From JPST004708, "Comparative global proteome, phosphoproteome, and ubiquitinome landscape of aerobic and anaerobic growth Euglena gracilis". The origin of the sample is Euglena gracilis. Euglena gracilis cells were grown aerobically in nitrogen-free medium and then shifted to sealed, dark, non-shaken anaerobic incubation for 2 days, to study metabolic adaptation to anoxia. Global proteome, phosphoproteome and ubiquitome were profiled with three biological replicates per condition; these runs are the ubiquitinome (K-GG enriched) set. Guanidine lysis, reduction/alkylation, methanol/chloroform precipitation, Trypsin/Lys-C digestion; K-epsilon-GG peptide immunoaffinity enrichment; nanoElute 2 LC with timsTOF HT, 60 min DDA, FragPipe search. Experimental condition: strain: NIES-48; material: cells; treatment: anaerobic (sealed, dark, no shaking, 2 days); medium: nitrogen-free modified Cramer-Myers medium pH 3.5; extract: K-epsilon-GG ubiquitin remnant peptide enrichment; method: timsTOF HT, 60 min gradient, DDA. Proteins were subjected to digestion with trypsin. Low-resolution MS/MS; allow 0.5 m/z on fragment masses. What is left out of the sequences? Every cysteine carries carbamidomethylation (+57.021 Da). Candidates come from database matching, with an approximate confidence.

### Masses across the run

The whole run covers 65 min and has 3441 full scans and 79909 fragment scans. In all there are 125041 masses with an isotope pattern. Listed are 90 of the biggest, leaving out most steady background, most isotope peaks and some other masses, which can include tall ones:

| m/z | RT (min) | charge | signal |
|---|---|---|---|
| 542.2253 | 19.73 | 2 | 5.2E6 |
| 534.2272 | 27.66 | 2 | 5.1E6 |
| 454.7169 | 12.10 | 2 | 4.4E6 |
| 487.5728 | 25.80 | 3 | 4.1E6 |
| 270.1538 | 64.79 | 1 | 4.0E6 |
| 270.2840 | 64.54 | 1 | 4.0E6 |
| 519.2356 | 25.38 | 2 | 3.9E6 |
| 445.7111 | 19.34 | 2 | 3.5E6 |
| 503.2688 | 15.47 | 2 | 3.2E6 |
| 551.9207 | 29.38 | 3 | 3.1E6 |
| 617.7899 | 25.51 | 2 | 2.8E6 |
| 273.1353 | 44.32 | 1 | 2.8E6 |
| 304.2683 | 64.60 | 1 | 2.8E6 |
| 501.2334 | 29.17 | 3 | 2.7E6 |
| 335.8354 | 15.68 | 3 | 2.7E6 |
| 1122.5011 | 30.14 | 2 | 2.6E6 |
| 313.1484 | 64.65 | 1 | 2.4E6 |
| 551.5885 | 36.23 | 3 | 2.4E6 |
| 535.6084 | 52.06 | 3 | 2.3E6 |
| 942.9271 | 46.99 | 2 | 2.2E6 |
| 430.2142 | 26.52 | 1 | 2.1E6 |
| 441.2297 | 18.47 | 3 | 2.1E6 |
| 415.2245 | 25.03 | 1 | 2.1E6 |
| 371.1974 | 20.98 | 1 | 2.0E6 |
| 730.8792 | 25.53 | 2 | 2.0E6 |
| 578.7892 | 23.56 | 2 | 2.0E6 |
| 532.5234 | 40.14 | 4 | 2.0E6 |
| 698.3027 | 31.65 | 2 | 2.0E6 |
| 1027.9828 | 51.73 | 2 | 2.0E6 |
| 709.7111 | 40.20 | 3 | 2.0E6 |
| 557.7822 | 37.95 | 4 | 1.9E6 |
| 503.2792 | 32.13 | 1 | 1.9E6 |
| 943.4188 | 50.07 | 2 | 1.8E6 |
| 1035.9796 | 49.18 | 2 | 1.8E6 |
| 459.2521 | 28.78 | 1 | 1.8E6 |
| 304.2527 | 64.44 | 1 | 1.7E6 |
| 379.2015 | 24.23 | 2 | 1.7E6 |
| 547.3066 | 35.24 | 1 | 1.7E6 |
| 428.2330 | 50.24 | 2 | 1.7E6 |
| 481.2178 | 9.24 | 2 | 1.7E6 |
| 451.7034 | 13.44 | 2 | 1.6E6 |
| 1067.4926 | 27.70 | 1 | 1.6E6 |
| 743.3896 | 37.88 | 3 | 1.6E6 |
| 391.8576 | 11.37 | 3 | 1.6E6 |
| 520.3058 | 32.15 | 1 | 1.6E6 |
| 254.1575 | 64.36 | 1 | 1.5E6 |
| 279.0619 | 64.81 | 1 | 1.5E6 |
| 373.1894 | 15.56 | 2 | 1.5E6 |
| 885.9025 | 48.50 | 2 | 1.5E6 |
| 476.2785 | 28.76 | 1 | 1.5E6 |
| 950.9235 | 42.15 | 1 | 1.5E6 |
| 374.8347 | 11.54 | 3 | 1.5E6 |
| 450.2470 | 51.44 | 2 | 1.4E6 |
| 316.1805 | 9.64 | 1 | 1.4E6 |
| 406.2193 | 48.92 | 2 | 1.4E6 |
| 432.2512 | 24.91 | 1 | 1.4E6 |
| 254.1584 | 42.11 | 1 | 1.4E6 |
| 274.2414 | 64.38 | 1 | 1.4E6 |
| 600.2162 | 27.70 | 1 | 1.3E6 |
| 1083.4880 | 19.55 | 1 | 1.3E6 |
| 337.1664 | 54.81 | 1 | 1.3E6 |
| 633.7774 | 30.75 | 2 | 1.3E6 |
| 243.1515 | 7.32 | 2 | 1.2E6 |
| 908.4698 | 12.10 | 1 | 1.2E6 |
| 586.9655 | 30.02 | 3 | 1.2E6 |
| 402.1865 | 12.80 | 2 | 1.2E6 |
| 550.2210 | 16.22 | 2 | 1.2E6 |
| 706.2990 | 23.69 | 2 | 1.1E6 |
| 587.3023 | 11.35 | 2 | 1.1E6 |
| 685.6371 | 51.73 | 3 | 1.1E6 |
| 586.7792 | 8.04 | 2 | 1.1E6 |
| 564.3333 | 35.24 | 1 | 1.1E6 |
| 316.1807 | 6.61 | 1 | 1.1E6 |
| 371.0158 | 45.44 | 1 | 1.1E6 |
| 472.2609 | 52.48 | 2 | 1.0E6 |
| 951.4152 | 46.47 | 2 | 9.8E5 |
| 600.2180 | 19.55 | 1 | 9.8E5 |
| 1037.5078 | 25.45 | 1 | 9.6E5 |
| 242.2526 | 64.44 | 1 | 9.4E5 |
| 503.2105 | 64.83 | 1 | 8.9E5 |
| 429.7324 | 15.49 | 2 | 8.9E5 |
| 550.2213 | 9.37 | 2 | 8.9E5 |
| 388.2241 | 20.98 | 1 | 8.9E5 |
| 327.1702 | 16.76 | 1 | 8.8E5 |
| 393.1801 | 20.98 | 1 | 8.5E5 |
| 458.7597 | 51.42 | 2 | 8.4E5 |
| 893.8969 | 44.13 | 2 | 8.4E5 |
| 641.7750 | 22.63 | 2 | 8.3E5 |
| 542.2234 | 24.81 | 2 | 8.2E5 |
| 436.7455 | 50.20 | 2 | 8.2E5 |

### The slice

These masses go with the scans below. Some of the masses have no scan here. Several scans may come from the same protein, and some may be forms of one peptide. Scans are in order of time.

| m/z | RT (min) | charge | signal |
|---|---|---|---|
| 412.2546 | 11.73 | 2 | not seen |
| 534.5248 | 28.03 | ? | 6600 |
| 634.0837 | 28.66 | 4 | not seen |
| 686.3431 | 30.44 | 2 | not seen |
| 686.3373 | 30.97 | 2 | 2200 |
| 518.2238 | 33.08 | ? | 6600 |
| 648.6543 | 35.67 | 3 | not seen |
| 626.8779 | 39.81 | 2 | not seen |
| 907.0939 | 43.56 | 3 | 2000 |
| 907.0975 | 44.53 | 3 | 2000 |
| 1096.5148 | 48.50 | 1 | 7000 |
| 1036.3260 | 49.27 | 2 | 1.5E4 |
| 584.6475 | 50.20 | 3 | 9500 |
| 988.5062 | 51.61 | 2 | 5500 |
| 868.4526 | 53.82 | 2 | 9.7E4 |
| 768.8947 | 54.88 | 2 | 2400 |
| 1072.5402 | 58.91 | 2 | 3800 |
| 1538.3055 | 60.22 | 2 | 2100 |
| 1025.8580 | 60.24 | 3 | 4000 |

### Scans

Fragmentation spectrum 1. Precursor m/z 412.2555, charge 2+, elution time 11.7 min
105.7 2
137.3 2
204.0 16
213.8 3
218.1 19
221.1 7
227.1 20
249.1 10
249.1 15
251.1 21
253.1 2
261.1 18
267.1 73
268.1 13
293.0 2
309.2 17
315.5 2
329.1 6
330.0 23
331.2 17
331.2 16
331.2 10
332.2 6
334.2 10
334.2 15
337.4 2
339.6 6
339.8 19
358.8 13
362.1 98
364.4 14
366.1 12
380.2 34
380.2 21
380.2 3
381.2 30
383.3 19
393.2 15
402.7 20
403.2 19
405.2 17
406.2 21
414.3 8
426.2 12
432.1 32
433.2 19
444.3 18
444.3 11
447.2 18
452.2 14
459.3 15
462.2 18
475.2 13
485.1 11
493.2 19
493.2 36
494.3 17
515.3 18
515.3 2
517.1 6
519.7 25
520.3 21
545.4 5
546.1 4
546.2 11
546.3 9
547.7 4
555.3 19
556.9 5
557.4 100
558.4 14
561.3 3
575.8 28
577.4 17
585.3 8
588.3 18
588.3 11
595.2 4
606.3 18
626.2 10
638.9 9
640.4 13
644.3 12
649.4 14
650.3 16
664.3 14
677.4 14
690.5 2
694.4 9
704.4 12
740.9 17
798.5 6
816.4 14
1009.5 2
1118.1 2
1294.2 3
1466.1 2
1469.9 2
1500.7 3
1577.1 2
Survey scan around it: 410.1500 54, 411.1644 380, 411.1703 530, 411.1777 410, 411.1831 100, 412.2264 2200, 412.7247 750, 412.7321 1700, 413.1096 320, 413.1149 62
Best match: EHILLAK
Assignment confidence: good
Competing matches: nothing close
Fragment annotation: 218.1 (y2+) | 331.2 (y3+) | 444.3 (y4+) | 557.4 (y5+) | 694.4 (y6+) | 267.1 (b2+) | 380.2 (b3+) | 493.2 (b4+) | 606.3 (b5+) | 677.4 (b6+) | 249.1 (b2-H2O+) | 362.1 (b3-H2O+) | 475.2 (b4-H2O+) | 588.3 (b5-H2O+) | 649.4 (a6+) | 403.2 (prec-H2O++) | 558.4 (y5+ isotope)

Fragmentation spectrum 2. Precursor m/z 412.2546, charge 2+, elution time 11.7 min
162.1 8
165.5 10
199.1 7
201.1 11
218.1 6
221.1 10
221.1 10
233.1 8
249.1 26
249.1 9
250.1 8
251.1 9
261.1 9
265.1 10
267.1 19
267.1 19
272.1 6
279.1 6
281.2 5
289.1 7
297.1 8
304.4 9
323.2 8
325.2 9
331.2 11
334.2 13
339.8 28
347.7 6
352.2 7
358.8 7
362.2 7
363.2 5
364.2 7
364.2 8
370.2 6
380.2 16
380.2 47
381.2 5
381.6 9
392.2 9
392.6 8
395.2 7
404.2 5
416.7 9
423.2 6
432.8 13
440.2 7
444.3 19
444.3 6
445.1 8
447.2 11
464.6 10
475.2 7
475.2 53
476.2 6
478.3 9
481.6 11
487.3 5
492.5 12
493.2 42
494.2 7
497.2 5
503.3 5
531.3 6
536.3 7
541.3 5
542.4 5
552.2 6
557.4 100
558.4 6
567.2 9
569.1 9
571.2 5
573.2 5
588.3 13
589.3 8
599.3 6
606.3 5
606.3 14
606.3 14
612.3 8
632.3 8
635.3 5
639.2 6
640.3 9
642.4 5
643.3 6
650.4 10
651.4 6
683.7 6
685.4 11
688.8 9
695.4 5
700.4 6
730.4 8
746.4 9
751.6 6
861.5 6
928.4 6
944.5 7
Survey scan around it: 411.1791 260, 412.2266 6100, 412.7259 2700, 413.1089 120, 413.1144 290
The same precursor as scan 1 and at about the same time. Recurring here: that scan's b2+, b3+, b4+, b5+, y2+, y3+, y4+ and y5+.
Best match: EHILLAK
Assignment confidence: fair
Competing matches: nothing close
Fragment annotation: 218.1 (y2+) | 331.2 (y3+) | 444.3 (y4+) | 557.4 (y5+) | 267.1 (b2+) | 380.2 (b3+) | 493.2 (b4+) | 606.3 (b5+) | 201.1 (y2-NH3+) | 249.1 (b2-H2O+) | 362.2 (b3-H2O+) | 475.2 (b4-H2O+) | 588.3 (b5-H2O+) | 352.2 (a3+) | 381.2 (b3+ isotope) | 476.2 (b4-H2O+ isotope) | 494.2 (b4+ isotope) | 558.4 (y5+ isotope)

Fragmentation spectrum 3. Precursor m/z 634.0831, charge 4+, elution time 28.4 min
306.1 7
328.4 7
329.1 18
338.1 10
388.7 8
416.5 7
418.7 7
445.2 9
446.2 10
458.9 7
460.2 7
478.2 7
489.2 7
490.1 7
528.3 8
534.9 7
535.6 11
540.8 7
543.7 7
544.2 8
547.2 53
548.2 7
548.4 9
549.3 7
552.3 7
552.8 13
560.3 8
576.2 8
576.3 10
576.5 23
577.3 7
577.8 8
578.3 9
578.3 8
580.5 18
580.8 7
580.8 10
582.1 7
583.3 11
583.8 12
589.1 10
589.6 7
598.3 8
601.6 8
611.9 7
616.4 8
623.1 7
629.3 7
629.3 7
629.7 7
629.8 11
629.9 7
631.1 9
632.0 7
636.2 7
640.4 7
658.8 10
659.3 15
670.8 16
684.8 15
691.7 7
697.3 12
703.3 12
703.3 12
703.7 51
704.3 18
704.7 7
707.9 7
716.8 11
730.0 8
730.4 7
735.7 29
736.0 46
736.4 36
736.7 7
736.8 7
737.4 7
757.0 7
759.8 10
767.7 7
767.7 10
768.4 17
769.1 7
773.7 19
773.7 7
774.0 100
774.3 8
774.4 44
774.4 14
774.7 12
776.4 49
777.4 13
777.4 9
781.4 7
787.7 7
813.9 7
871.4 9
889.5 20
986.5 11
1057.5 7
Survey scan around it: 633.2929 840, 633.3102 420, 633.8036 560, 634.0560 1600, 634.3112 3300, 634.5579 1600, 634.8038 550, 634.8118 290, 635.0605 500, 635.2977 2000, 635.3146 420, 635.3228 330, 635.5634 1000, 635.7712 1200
Best match: TINPHTKFDSQVYILTKEEGGR
Assignment confidence: firm
Competing matches: nothing close
Fragment annotation: 547.2 (y5+) | 776.4 (y7+) | 889.5 (y8+) | 703.7 (y18+++) | 736.0 (y19+++) | 774.0 (y20+++) | 329.1 (b3+) | 684.8 (b12++) | 774.4 (b7-H2O+) | 871.4 (y15++ or y8-H2O+) | 629.8 (prec-H2O++++) | 548.2 (y5+ isotope) | 777.4 (y7+ isotope)

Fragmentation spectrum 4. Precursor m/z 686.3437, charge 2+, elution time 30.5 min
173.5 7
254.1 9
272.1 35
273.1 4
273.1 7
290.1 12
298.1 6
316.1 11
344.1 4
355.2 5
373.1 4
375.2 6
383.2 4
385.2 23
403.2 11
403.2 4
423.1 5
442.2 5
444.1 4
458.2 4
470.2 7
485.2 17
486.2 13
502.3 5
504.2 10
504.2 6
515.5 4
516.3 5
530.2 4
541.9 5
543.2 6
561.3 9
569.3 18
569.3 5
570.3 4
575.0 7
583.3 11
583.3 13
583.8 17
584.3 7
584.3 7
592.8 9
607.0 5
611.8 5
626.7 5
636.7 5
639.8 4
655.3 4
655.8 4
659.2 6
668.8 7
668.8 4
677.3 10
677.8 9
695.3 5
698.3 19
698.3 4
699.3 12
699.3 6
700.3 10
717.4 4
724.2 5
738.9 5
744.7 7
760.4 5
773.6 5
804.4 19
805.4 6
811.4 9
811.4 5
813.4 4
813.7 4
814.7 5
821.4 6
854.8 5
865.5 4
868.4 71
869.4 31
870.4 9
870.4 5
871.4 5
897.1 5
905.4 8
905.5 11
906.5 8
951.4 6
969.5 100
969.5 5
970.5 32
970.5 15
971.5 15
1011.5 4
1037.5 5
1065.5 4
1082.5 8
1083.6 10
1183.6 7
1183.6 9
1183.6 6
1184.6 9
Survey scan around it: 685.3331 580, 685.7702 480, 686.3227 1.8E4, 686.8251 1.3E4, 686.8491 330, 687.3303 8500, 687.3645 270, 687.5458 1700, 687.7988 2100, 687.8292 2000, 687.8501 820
Best match: STTITGLEM(ox)FQK
Assignment confidence: firm
Competing matches: nothing close
Fragment annotation: 569.3 (y4+) | 698.3 (y5+) | 811.4 (y6+) | 868.4 (y7+) | 969.5 (y8+) | 485.2 (y8++) | 1082.5 (y9+) | 1183.6 (y10+) | 592.8 (y10++) | 290.1 (b3+) | 403.2 (b4+) | 504.2 (b5+) | 561.3 (b6+) | 951.4 (y8-H2O+) | 1065.5 (y9-NH3+) | 583.3 (y10-H2O++) | 272.1 (b3-H2O+) | 385.2 (b4-H2O+) | 543.2 (b6-H2O+) | 375.2 (a4+) | 677.3 (prec-H2O++) | 869.4 (y7+ isotope)

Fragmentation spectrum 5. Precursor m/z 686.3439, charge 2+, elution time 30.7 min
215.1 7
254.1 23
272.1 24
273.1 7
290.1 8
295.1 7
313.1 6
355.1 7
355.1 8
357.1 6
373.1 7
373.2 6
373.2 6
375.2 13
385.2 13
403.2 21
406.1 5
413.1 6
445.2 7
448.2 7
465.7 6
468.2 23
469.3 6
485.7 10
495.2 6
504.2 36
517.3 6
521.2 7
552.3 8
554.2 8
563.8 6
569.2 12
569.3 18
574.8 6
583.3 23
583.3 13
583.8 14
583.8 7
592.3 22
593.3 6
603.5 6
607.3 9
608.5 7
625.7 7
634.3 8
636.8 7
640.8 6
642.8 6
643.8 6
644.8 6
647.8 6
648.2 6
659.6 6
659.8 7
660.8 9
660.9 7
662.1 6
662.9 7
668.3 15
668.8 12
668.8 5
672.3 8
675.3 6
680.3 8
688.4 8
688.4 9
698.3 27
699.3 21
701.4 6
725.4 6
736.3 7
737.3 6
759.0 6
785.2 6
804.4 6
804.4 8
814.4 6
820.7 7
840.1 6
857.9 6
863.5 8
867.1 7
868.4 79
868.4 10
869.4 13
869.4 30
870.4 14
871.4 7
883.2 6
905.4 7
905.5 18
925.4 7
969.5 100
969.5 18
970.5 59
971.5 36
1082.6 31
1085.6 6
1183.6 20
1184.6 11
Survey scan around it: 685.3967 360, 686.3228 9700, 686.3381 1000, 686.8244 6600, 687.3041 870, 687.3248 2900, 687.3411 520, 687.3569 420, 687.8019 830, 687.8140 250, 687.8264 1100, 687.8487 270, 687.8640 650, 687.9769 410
Same precursor as scan 4 and at about the same time. The peaks in common include that scan's b5+, y4+, y5+, y7+, y8+, y9+, y10+ and y10++.
Best match: STTITGLEM(ox)FQK
Assignment confidence: firm
Competing matches: nothing close
Fragment annotation: 569.3 (y4+) | 698.3 (y5+) | 868.4 (y7+) | 969.5 (y8+) | 485.7 (y8++) | 1082.6 (y9+) | 1183.6 (y10+) | 592.3 (y10++) | 290.1 (b3+) | 403.2 (b4+) | 504.2 (b5+) | 552.3 (y4-NH3+) | 680.3 (y5-H2O+) | 583.3 (y10-H2O++) | 272.1 (b3-H2O+) | 385.2 (b4-H2O+) | 375.2 (a4+) | 1184.6 (y10+ isotope)

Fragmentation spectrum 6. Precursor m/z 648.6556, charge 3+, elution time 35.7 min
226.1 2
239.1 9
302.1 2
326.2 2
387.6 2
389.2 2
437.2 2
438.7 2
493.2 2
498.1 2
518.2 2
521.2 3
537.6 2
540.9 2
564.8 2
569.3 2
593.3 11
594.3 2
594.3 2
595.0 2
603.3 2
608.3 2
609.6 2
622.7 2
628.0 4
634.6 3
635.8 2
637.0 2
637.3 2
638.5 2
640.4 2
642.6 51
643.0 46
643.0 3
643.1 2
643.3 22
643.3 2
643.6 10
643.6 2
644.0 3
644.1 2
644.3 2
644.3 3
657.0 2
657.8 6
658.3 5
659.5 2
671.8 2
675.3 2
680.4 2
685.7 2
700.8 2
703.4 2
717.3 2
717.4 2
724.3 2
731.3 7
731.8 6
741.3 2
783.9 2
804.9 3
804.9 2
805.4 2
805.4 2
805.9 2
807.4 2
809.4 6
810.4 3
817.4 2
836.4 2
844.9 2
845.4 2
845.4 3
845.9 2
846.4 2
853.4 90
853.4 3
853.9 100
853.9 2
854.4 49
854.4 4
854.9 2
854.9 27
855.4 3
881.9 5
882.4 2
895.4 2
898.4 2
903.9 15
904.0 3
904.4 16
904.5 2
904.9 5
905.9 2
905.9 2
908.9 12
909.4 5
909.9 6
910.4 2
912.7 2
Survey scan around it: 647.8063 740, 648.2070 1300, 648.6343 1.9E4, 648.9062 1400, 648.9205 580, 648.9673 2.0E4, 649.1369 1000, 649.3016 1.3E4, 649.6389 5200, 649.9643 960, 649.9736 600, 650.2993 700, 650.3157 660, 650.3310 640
Best match: HTPFFEGYRPQFYVR
Assignment confidence: good
Competing matches: nothing close
Fragment annotation: 809.4 (y6+) | 564.8 (y8++) | 593.3 (y9++) | 657.8 (y10++) | 804.9 (y12++) | 853.9 (y13++) | 904.4 (y14++) | 239.1 (b2+) | 642.6 (prec-H2O+++) | 810.4 (y6+ isotope)

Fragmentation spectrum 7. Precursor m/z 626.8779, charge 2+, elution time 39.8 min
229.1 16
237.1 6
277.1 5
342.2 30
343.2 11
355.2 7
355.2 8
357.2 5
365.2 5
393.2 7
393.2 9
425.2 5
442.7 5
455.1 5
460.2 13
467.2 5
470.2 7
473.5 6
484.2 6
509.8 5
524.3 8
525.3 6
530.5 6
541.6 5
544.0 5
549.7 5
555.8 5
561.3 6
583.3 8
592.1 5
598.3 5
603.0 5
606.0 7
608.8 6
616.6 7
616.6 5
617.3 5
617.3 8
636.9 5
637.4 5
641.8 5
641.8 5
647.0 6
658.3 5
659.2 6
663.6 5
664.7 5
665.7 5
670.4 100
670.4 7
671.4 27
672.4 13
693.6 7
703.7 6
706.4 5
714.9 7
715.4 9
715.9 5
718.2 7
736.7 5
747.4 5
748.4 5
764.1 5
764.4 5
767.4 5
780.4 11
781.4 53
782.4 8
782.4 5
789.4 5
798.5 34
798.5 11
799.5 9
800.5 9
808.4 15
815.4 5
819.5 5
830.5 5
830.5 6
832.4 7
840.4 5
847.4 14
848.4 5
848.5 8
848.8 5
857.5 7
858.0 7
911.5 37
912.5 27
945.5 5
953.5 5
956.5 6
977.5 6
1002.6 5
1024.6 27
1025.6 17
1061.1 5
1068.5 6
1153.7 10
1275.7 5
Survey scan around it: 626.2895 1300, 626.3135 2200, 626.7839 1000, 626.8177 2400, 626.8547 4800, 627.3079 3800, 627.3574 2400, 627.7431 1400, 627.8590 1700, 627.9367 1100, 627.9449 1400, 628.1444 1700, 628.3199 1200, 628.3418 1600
Best match: VELIQPIAIEK
Assignment confidence: firm
Competing matches: nothing close
Fragment annotation: 460.2 (y4+) | 670.4 (y6+) | 798.5 (y7+) | 911.5 (y8+) | 1024.6 (y9+) | 1153.7 (y10+) | 229.1 (b2+) | 342.2 (b3+) | 583.3 (b5+) | 977.5 (b9+) | 780.4 (y7-H2O+) | 781.4 (y7-NH3+) | 847.4 (b8-NH3+) | 782.4 (y7-NH3+ isotope) | 848.4 (b8-NH3+ isotope) | 912.5 (y8+ isotope) | 1025.6 (y9+ isotope)

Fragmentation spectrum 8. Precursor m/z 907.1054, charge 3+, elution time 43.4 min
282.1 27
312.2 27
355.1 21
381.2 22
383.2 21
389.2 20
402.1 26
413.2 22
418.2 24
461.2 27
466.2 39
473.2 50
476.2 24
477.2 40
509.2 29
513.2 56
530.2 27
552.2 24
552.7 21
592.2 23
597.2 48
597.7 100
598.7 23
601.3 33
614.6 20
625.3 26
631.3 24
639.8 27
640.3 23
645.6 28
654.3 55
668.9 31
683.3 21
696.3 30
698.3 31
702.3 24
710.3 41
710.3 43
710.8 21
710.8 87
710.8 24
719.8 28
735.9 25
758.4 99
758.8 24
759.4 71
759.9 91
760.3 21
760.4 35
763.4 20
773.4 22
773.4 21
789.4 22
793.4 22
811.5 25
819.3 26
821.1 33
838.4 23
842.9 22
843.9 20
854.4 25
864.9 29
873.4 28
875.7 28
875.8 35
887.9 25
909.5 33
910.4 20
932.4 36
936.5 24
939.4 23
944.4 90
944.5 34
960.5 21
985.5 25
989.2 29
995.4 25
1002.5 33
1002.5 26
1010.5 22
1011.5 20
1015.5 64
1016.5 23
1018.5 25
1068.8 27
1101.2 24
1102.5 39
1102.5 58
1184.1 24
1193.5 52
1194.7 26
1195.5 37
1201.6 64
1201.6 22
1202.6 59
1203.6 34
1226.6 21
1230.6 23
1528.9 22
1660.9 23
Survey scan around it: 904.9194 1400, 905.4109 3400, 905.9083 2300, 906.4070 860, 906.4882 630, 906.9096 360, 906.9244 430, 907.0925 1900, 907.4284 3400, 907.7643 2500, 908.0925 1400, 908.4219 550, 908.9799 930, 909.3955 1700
Best match: NM(ox)ITGAAQM(ox)DGAILVVSAADGPMPQTK
Assignment confidence: good
Competing matches: nothing close
Fragment annotation: 473.2 (y4+) | 758.4 (y7+) | 873.4 (y8+) | 944.4 (y9+) | 1015.5 (y10+) | 1102.5 (y11+) | 1201.6 (y12+) | 601.3 (y12++) | 476.2 (b4+) | 1193.5 (b12+) | 654.3 (b13++) | 710.8 (b14++) | 759.9 (b15++) | 1010.5 (b21++) | 683.3 (y6-H2O+) | 932.4 (b9-H2O+) | 1016.5 (y10+ isotope) | 1194.7 (b12+ isotope)

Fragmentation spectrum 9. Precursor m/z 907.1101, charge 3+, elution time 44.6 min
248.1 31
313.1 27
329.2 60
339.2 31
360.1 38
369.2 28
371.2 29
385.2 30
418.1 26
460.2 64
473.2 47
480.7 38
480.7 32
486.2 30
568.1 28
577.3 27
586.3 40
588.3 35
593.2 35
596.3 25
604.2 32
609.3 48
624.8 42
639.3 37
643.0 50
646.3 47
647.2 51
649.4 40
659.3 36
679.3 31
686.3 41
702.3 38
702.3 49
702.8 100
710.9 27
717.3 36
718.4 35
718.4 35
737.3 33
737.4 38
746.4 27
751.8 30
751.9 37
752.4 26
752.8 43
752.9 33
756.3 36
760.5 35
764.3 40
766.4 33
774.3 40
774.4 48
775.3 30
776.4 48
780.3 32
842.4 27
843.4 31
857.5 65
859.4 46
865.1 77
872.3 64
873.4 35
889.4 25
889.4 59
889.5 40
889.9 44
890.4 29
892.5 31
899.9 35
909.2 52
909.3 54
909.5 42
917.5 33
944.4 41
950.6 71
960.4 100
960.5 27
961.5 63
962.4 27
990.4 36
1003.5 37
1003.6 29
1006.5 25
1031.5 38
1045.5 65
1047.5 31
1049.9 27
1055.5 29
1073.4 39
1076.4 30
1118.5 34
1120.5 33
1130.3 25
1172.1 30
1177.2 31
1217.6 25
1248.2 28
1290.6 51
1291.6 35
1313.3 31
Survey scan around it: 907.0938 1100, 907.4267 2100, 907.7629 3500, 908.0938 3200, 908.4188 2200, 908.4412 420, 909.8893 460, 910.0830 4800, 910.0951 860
Best match: NMITGAAQM(ox)DGAILVVSAADGPM(ox)PQTK
Assignment confidence: good
Competing matches: NM(ox)ITGAAQMDGAILVVSAADGPM(ox)PQTK (speculative)
The site of the modification is ambiguous.
Fragment annotation under the best match: 248.1 (y2+) | 473.2 (y4+) | 717.3 (y6+) | 774.4 (y7+) | 889.4 (y8+) | 960.4 (y9+) | 1031.5 (y10+) | 1118.5 (y11+) | 1217.6 (y12+) | 460.2 (b4+) | 588.3 (b6+) | 659.3 (b7+) | 1290.6 (b13+) | 646.3 (b13++) | 702.8 (b14++) | 751.9 (b15++) | 1172.1 (y24-H2O++) | 775.3 (y7+ isotope) | 1291.6 (b13+ isotope)

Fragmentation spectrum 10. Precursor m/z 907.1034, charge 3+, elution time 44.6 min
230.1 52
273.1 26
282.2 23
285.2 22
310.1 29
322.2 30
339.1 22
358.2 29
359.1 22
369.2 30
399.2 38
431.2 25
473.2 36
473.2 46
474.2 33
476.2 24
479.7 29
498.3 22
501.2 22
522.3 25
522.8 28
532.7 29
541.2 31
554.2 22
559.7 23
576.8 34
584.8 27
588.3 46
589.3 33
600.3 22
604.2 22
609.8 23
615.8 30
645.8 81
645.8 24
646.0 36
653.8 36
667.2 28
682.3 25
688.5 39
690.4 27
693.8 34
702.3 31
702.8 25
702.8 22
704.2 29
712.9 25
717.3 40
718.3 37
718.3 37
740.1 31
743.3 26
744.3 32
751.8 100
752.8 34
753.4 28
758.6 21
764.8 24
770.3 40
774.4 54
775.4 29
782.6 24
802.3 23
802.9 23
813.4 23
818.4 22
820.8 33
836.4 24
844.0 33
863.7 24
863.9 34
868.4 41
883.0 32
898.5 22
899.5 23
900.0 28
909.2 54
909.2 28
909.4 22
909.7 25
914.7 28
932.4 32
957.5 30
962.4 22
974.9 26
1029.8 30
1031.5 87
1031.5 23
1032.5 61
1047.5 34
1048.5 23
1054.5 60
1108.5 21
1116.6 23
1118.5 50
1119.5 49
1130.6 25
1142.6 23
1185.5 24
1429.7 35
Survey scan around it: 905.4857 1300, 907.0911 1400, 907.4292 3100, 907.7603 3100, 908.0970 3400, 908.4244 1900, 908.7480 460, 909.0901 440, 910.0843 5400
The same precursor as scan 9 and at about the same time. The peaks in common include that scan's b6+, b15++, y4+, y6+, y7+, y10+ and y11+.
Best match: NMITGAAQM(ox)DGAILVVSAADGPM(ox)PQTK
Assignment confidence: fair
Competing matches: NM(ox)ITGAAQMDGAILVVSAADGPM(ox)PQTK (speculative)
The site of the modification is ambiguous.
Fragment annotation under the best match: 473.2 (y4+) | 717.3 (y6+) | 774.4 (y7+) | 1031.5 (y10+) | 1118.5 (y11+) | 559.7 (y11++) | 1429.7 (y14+) | 1130.6 (y23++) | 588.3 (b6+) | 645.8 (b13++) | 702.3 (b14++) | 751.8 (b15++) | 358.2 (y3-H2O+) | 770.3 (b8-NH3+) | 775.4 (y7+ isotope)

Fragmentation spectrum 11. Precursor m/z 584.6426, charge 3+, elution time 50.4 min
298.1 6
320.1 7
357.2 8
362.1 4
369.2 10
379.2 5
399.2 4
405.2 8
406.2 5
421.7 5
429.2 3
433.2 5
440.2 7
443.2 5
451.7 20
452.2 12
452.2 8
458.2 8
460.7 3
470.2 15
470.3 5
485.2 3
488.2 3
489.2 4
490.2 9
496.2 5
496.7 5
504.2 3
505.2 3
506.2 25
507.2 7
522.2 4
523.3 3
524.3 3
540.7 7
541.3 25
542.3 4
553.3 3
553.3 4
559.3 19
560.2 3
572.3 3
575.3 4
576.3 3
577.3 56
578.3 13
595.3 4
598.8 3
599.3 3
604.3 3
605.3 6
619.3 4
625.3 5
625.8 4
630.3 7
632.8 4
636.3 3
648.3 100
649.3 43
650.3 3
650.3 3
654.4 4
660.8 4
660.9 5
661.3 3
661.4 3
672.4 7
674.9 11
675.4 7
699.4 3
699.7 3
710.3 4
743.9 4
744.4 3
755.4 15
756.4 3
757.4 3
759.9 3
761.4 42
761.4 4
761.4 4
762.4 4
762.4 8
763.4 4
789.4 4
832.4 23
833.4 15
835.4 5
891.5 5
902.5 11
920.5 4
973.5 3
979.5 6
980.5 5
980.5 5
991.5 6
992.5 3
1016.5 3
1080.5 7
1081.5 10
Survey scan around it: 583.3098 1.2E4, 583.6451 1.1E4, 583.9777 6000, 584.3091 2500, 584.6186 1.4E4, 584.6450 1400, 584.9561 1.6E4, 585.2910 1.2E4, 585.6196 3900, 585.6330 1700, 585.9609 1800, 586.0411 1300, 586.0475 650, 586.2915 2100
Best match: TTLTAAITM(ox)ALAATGNSK
Assignment confidence: firm
Competing matches: nothing close
Fragment annotation: 405.2 (y4+) | 506.2 (y5+) | 577.3 (y6+) | 648.3 (y7+) | 761.4 (y8+) | 832.4 (y9+) | 979.5 (y10+) | 490.2 (y10++) | 1080.5 (y11+) | 559.3 (b6+) | 672.4 (b7+) | 920.5 (b9+) | 991.5 (b10+) | 674.9 (b14++) | 630.3 (y7-H2O+) | 298.1 (b3-H2O+) | 399.2 (b4-H2O+) | 470.2 (b5-H2O+) | 654.4 (b7-H2O+) | 755.4 (b8-H2O+) | 902.5 (b9-H2O+) | 451.7 (b9-H2O++) | 541.3 (b6-H2O+ or y11++) | 507.2 (y5+ isotope) | 578.3 (y6+ isotope) | 649.3 (y7+ isotope) | 756.4 (b8-H2O+ isotope) | 833.4 (y9+ isotope) | 980.5 (y10+ isotope) | 992.5 (b10+ isotope)

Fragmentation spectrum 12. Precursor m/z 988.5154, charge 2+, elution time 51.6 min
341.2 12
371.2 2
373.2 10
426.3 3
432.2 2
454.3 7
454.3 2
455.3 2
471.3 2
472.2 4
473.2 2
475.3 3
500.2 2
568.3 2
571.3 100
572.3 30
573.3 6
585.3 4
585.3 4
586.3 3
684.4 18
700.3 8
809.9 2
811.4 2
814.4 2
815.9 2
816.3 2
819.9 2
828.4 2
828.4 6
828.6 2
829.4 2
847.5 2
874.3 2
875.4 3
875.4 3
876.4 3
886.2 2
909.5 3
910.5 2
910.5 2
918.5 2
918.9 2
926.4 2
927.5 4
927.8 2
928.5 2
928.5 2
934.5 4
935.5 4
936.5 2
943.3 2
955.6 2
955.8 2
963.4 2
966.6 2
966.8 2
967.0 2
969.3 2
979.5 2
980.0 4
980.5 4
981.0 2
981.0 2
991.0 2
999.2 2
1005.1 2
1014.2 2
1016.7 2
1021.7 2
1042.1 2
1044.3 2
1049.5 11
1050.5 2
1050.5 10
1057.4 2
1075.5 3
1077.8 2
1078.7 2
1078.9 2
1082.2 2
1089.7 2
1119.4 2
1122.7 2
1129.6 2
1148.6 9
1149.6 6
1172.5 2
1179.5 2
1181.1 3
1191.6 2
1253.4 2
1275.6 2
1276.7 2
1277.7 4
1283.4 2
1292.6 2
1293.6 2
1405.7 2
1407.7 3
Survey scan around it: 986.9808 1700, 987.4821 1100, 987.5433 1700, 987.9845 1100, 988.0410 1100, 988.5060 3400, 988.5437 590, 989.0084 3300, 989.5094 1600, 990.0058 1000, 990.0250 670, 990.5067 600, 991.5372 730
Best match: ILNLMDQVDSYIPTPTR
Assignment confidence: firm
Competing matches: nothing close
Fragment annotation: 373.2 (y3+) | 571.3 (y5+) | 684.4 (y6+) | 847.5 (y7+) | 934.5 (y8+) | 1049.5 (y9+) | 1148.6 (y10+) | 1276.7 (y11+) | 875.4 (y15++) | 341.2 (b3+) | 454.3 (b4+) | 585.3 (b5+) | 700.3 (b6+) | 828.4 (b7+) | 927.5 (b8+) | 1129.6 (b10+) | 1292.6 (b11+) | 1405.7 (b12+) | 909.5 (b8-H2O+) | 426.3 (a4+) | 572.3 (y5+ isotope) | 1050.5 (y9+ isotope) | 1149.6 (y10+ isotope) | 1293.6 (b11+ isotope)

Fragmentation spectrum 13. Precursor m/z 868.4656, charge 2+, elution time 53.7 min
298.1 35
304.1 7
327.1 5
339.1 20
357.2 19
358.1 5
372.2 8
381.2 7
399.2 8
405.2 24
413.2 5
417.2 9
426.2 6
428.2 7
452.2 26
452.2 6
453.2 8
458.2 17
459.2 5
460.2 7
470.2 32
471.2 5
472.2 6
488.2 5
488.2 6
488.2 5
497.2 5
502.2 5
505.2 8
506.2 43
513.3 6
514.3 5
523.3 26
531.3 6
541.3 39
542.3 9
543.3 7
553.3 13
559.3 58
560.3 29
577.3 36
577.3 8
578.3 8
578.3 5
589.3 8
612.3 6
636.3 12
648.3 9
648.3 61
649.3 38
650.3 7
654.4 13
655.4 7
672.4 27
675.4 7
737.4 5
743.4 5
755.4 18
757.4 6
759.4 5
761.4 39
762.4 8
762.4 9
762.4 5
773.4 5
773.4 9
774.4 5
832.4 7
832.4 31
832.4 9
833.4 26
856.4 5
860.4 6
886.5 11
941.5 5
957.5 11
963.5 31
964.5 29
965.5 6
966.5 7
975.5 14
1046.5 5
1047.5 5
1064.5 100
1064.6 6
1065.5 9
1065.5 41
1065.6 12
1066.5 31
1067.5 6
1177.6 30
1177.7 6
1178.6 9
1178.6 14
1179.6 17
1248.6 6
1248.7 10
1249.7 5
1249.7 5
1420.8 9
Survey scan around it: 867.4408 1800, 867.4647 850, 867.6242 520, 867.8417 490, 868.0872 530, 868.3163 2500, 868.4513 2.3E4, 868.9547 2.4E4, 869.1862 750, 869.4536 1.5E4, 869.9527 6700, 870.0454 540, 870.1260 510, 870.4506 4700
Compared with scan 11, the neutral mass is about 15.99 Da lighter. Recurring here: scan 11's b6+, b7+, y4+, y5+, y6+, y7+, y8+ and y9+. Shifted by that mass: that scan's b10+ to 975.5, y10+ to 963.5, y11+ to 1064.5.
Best match: TTLTAAITMALAATGNSK
Assignment confidence: firm
Competing matches: nothing close
Fragment annotation: 405.2 (y4+) | 506.2 (y5+) | 577.3 (y6+) | 648.3 (y7+) | 761.4 (y8+) | 832.4 (y9+) | 963.5 (y10+) | 1064.5 (y11+) | 1177.6 (y12+) | 589.3 (y12++) | 1248.7 (y13+) | 1420.8 (y15+) | 417.2 (b4+) | 559.3 (b6+) | 672.4 (b7+) | 773.4 (b8+) | 975.5 (b10+) | 743.4 (y8-H2O+) | 1046.5 (y11-H2O+) | 298.1 (b3-H2O+) | 399.2 (b4-H2O+) | 470.2 (b5-H2O+) | 541.3 (b6-H2O+) | 654.4 (b7-H2O+) | 755.4 (b8-H2O+) | 886.5 (b9-H2O+) | 957.5 (b10-H2O+) | 460.2 (a5+) | 531.3 (a6+) | 542.3 (b6-H2O+ isotope) | 762.4 (y8+ isotope) | 774.4 (b8+ isotope) | 1249.7 (y13+ isotope)

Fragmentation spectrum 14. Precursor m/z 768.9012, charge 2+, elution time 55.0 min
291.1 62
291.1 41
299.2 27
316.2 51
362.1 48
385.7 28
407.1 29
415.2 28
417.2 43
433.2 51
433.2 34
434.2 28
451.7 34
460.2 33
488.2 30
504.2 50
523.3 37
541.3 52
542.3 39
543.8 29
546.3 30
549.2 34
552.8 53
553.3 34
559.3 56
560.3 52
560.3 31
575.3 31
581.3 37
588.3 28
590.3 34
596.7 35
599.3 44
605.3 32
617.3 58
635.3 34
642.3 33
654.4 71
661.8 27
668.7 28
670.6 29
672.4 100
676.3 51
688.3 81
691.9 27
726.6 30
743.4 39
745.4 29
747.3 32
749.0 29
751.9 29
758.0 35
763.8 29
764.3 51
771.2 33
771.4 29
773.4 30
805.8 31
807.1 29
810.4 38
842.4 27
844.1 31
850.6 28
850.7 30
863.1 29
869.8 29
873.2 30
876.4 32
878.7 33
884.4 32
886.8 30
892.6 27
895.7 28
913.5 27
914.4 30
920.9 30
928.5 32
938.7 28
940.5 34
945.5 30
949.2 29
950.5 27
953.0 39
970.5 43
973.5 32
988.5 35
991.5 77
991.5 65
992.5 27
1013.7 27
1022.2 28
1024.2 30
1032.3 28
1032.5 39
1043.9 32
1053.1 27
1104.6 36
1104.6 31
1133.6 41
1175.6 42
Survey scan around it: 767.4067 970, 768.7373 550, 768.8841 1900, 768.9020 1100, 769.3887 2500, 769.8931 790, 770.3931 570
Against scan 11, the neutral mass is about 215.12 Da lighter. Recurring here: that scan's b6+, b7+ and b10+. Moved by the same mass: scan 11's y5+ to 291.1 (y3+ here), y6+ to 362.1 (y4+ here), y7+ to 433.2 (y5+ here), y8+ to 546.3 (y6+ here), y9+ to 617.3 (y7+ here).
Best match: TTLTAAITM(ox)ALAATGN
Assignment confidence: firm
Competing matches: nothing close
Fragment annotation: 291.1 (y3+) | 362.1 (y4+) | 433.2 (y5+) | 546.3 (y6+) | 617.3 (y7+) | 764.3 (y8+) | 316.2 (b3+) | 417.2 (b4+) | 488.2 (b5+) | 559.3 (b6+) | 672.4 (b7+) | 773.4 (b8+) | 991.5 (b10+) | 1104.6 (b11+) | 1175.6 (b12+) | 415.2 (y5-H2O+) | 541.3 (b6-H2O+) | 654.4 (b7-H2O+)

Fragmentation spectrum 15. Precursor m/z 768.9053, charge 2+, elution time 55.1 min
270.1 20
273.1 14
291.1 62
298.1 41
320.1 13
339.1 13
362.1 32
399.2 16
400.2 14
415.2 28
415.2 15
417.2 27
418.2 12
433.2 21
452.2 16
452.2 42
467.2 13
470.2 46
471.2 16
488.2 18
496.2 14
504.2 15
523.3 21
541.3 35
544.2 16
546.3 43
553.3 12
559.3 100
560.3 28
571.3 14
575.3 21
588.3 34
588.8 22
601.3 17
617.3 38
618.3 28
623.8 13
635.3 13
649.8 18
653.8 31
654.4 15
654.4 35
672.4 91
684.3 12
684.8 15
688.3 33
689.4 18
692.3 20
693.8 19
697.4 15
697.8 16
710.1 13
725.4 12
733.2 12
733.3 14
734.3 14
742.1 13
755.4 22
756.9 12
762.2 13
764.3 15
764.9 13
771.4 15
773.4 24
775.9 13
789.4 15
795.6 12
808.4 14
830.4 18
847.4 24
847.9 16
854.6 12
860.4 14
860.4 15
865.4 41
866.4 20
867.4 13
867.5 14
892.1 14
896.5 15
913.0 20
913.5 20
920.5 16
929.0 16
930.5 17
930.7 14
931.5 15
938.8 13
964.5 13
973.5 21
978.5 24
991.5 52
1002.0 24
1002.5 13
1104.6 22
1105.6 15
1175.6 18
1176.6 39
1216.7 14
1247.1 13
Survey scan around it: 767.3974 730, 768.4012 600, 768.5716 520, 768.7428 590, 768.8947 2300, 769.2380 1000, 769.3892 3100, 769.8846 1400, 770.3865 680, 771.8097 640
The same precursor as scan 14 and at about the same time. Shared peaks include that scan's b11+, b12+, y3+, y4+, y5+, y6+, y7+ and y8+.
Best match: TTLTAAITM(ox)ALAATGN
Assignment confidence: firm
Competing matches: nothing close
Fragment annotation: 291.1 (y3+) | 362.1 (y4+) | 433.2 (y5+) | 546.3 (y6+) | 617.3 (y7+) | 764.3 (y8+) | 865.4 (y9+) | 978.5 (y10+) | 417.2 (b4+) | 488.2 (b5+) | 559.3 (b6+) | 672.4 (b7+) | 773.4 (b8+) | 920.5 (b9+) | 991.5 (b10+) | 1104.6 (b11+) | 1175.6 (b12+) | 273.1 (y3-H2O+) | 415.2 (y5-H2O+) | 847.4 (y9-H2O+) | 298.1 (b3-H2O+) | 399.2 (b4-H2O+) | 470.2 (b5-H2O+) | 541.3 (b6-H2O+) | 654.4 (b7-H2O+) | 755.4 (b8-H2O+) | 973.5 (b10-H2O+) | 471.2 (b5-H2O+ isotope) | 560.3 (b6+ isotope) | 866.4 (y9+ isotope) | 1105.6 (b11+ isotope)

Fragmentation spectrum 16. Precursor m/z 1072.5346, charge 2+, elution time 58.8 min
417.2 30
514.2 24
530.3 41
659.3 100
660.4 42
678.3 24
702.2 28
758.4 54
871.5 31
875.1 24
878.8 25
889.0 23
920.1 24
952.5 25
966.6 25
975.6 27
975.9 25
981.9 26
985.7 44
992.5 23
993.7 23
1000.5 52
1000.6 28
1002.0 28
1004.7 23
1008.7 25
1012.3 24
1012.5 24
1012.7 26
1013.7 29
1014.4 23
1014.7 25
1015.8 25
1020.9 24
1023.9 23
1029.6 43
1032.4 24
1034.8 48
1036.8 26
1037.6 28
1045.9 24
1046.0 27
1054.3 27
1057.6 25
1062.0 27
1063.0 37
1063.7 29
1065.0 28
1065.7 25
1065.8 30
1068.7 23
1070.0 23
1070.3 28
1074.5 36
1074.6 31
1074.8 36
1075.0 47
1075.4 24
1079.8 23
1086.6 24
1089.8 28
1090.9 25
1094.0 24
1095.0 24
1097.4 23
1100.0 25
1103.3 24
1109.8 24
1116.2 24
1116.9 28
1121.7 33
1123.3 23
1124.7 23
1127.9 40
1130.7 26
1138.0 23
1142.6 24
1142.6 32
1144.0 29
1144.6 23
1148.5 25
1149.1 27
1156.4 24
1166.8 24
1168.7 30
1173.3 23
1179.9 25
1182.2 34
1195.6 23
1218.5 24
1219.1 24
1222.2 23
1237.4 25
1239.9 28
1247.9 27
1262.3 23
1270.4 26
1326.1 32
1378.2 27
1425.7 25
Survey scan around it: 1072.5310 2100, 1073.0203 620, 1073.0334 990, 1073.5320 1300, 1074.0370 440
Best match: EDQVDDSELLELVELEIR
Assignment confidence: fair
Competing matches: nothing close
Fragment annotation: 417.2 (y3+) | 530.3 (y4+) | 659.3 (y5+) | 758.4 (y6+) | 871.5 (y7+) | 1000.5 (y8+) | 702.2 (b6+) | 1014.4 (b9-NH3+) | 1063.7 (prec-H2O++) | 660.4 (y5+ isotope)

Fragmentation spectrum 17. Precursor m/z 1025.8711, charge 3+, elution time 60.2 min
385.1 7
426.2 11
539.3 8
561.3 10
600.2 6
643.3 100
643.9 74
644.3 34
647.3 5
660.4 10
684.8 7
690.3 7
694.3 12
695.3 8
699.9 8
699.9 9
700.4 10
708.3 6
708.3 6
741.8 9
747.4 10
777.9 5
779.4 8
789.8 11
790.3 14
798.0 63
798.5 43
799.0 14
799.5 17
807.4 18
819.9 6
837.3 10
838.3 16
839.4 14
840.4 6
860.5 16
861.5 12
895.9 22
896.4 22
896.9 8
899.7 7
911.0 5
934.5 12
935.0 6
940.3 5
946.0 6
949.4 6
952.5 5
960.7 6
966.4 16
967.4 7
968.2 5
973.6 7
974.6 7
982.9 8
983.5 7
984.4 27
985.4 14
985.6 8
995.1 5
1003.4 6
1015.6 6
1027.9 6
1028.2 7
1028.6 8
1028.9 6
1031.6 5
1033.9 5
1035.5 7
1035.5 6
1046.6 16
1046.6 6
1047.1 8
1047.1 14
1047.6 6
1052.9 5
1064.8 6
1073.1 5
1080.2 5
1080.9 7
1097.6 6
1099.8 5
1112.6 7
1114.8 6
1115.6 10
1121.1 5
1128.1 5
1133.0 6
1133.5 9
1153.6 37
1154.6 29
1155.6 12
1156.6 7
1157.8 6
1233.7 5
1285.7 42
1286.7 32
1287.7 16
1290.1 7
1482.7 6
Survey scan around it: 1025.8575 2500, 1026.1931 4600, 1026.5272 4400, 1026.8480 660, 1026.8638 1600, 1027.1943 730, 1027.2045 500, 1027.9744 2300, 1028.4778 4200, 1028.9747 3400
Best match: ETLSNYEFPGDDIPVIPGSALLSVEALTK
Assignment confidence: good
Competing matches: nothing close
Fragment annotation: 561.3 (y5+) | 660.4 (y6+) | 747.4 (y7+) | 860.5 (y8+) | 973.6 (y9+) | 1285.7 (y13+) | 643.9 (y13++) | 700.4 (y14++) | 798.0 (y16++) | 1046.6 (y21++) | 708.3 (b6+) | 837.3 (b7+) | 984.4 (b8+) | 790.3 (b14++) | 896.4 (b16++) | 690.3 (b6-H2O+) | 966.4 (b8-H2O+) | 985.4 (b8+ isotope) | 1286.7 (y13+ isotope)

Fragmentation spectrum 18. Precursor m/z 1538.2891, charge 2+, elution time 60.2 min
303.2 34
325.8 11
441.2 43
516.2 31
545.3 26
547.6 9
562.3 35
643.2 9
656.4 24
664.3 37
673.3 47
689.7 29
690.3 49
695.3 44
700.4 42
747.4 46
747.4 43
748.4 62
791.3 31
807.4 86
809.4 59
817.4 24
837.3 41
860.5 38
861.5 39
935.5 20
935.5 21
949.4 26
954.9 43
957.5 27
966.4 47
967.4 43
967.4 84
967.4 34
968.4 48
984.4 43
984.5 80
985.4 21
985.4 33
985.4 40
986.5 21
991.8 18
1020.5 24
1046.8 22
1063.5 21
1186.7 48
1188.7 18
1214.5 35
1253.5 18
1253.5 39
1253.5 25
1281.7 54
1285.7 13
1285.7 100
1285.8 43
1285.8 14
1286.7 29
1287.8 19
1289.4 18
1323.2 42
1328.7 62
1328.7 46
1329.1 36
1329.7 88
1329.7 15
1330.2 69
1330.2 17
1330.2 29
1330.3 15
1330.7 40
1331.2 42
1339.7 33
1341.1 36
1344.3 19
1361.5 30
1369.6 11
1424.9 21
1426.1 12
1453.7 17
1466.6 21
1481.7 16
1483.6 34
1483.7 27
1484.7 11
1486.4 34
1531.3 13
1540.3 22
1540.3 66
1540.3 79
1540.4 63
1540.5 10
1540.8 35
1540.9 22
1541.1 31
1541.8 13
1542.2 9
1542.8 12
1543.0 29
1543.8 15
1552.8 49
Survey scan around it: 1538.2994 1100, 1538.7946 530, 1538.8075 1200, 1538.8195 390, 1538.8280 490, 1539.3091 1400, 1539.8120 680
The same neutral mass as scan 17, at another charge and at about the same time. Recurring here: that scan's b7+, b8+, y7+, y8+, y13+ and y21++.
Best match: ETLSNYEFPGDDIPVIPGSALLSVEALTK
Assignment confidence: good
Competing matches: nothing close
Fragment annotation: 747.4 (y7+) | 860.5 (y8+) | 1188.7 (y12+) | 1285.7 (y13+) | 1046.8 (y21++) | 1323.2 (y25++) | 545.3 (b5+) | 837.3 (b7+) | 984.5 (b8+) | 1253.5 (b11+) | 1481.7 (b13+) | 690.3 (b6-H2O+) | 966.4 (b8-H2O+) | 967.4 (b8-NH3+) | 1063.5 (b9-H2O+) | 1453.7 (a13+) | 985.4 (b8+ isotope)

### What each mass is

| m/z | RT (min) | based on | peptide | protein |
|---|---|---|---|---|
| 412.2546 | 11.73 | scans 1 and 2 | EHILLAK | tufA |
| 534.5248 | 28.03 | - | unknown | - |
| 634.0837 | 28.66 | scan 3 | TINPHTKFDSQVYILTKEEGGR | tufA |
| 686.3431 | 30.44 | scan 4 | STTITGLEM(ox)FQK | tufA |
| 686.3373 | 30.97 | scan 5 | STTITGLEM(ox)FQK | tufA |
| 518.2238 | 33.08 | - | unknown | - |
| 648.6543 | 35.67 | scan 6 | HTPFFEGYRPQFYVR | tufA |
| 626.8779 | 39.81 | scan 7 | VELIQPIAIEK | tufA |
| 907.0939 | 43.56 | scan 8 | NM(ox)ITGAAQM(ox)DGAILVVSAADGPMPQTK | tufA |
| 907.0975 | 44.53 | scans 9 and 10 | NMITGAAQM(ox)DGAILVVSAADGPM(ox)PQTK (site uncertain) | tufA |
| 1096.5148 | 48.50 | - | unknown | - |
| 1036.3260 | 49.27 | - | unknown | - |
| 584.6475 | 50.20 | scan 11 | TTLTAAITM(ox)ALAATGNSK | tufA |
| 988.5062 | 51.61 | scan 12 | ILNLMDQVDSYIPTPTR | tufA |
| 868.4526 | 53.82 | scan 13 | TTLTAAITMALAATGNSK | tufA |
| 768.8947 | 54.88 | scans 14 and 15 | TTLTAAITM(ox)ALAATGN | tufA |
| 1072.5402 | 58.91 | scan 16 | EDQVDDSELLELVELEIR (uncertain) | tufA, if the peptide is right |
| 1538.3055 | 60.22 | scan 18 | ETLSNYEFPGDDIPVIPGSALLSVEALTK | tufA |
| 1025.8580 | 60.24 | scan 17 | ETLSNYEFPGDDIPVIPGSALLSVEALTK | tufA |

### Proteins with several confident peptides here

- Scans 1, 3, 4, 5, 6, 7, 8, 9, 10, 11, 12, 13, 14, 15, 17 and 18: 10 peptides of Elongation factor Tu, chloroplastic (tufA, P02991, Euglena gracilis). These scans cover residues 26-43, 91-124, 156-184, 199-215, 263-274, 308-344 and 376-386 of its 409 residues. Scans 2 and 16 may belong here too.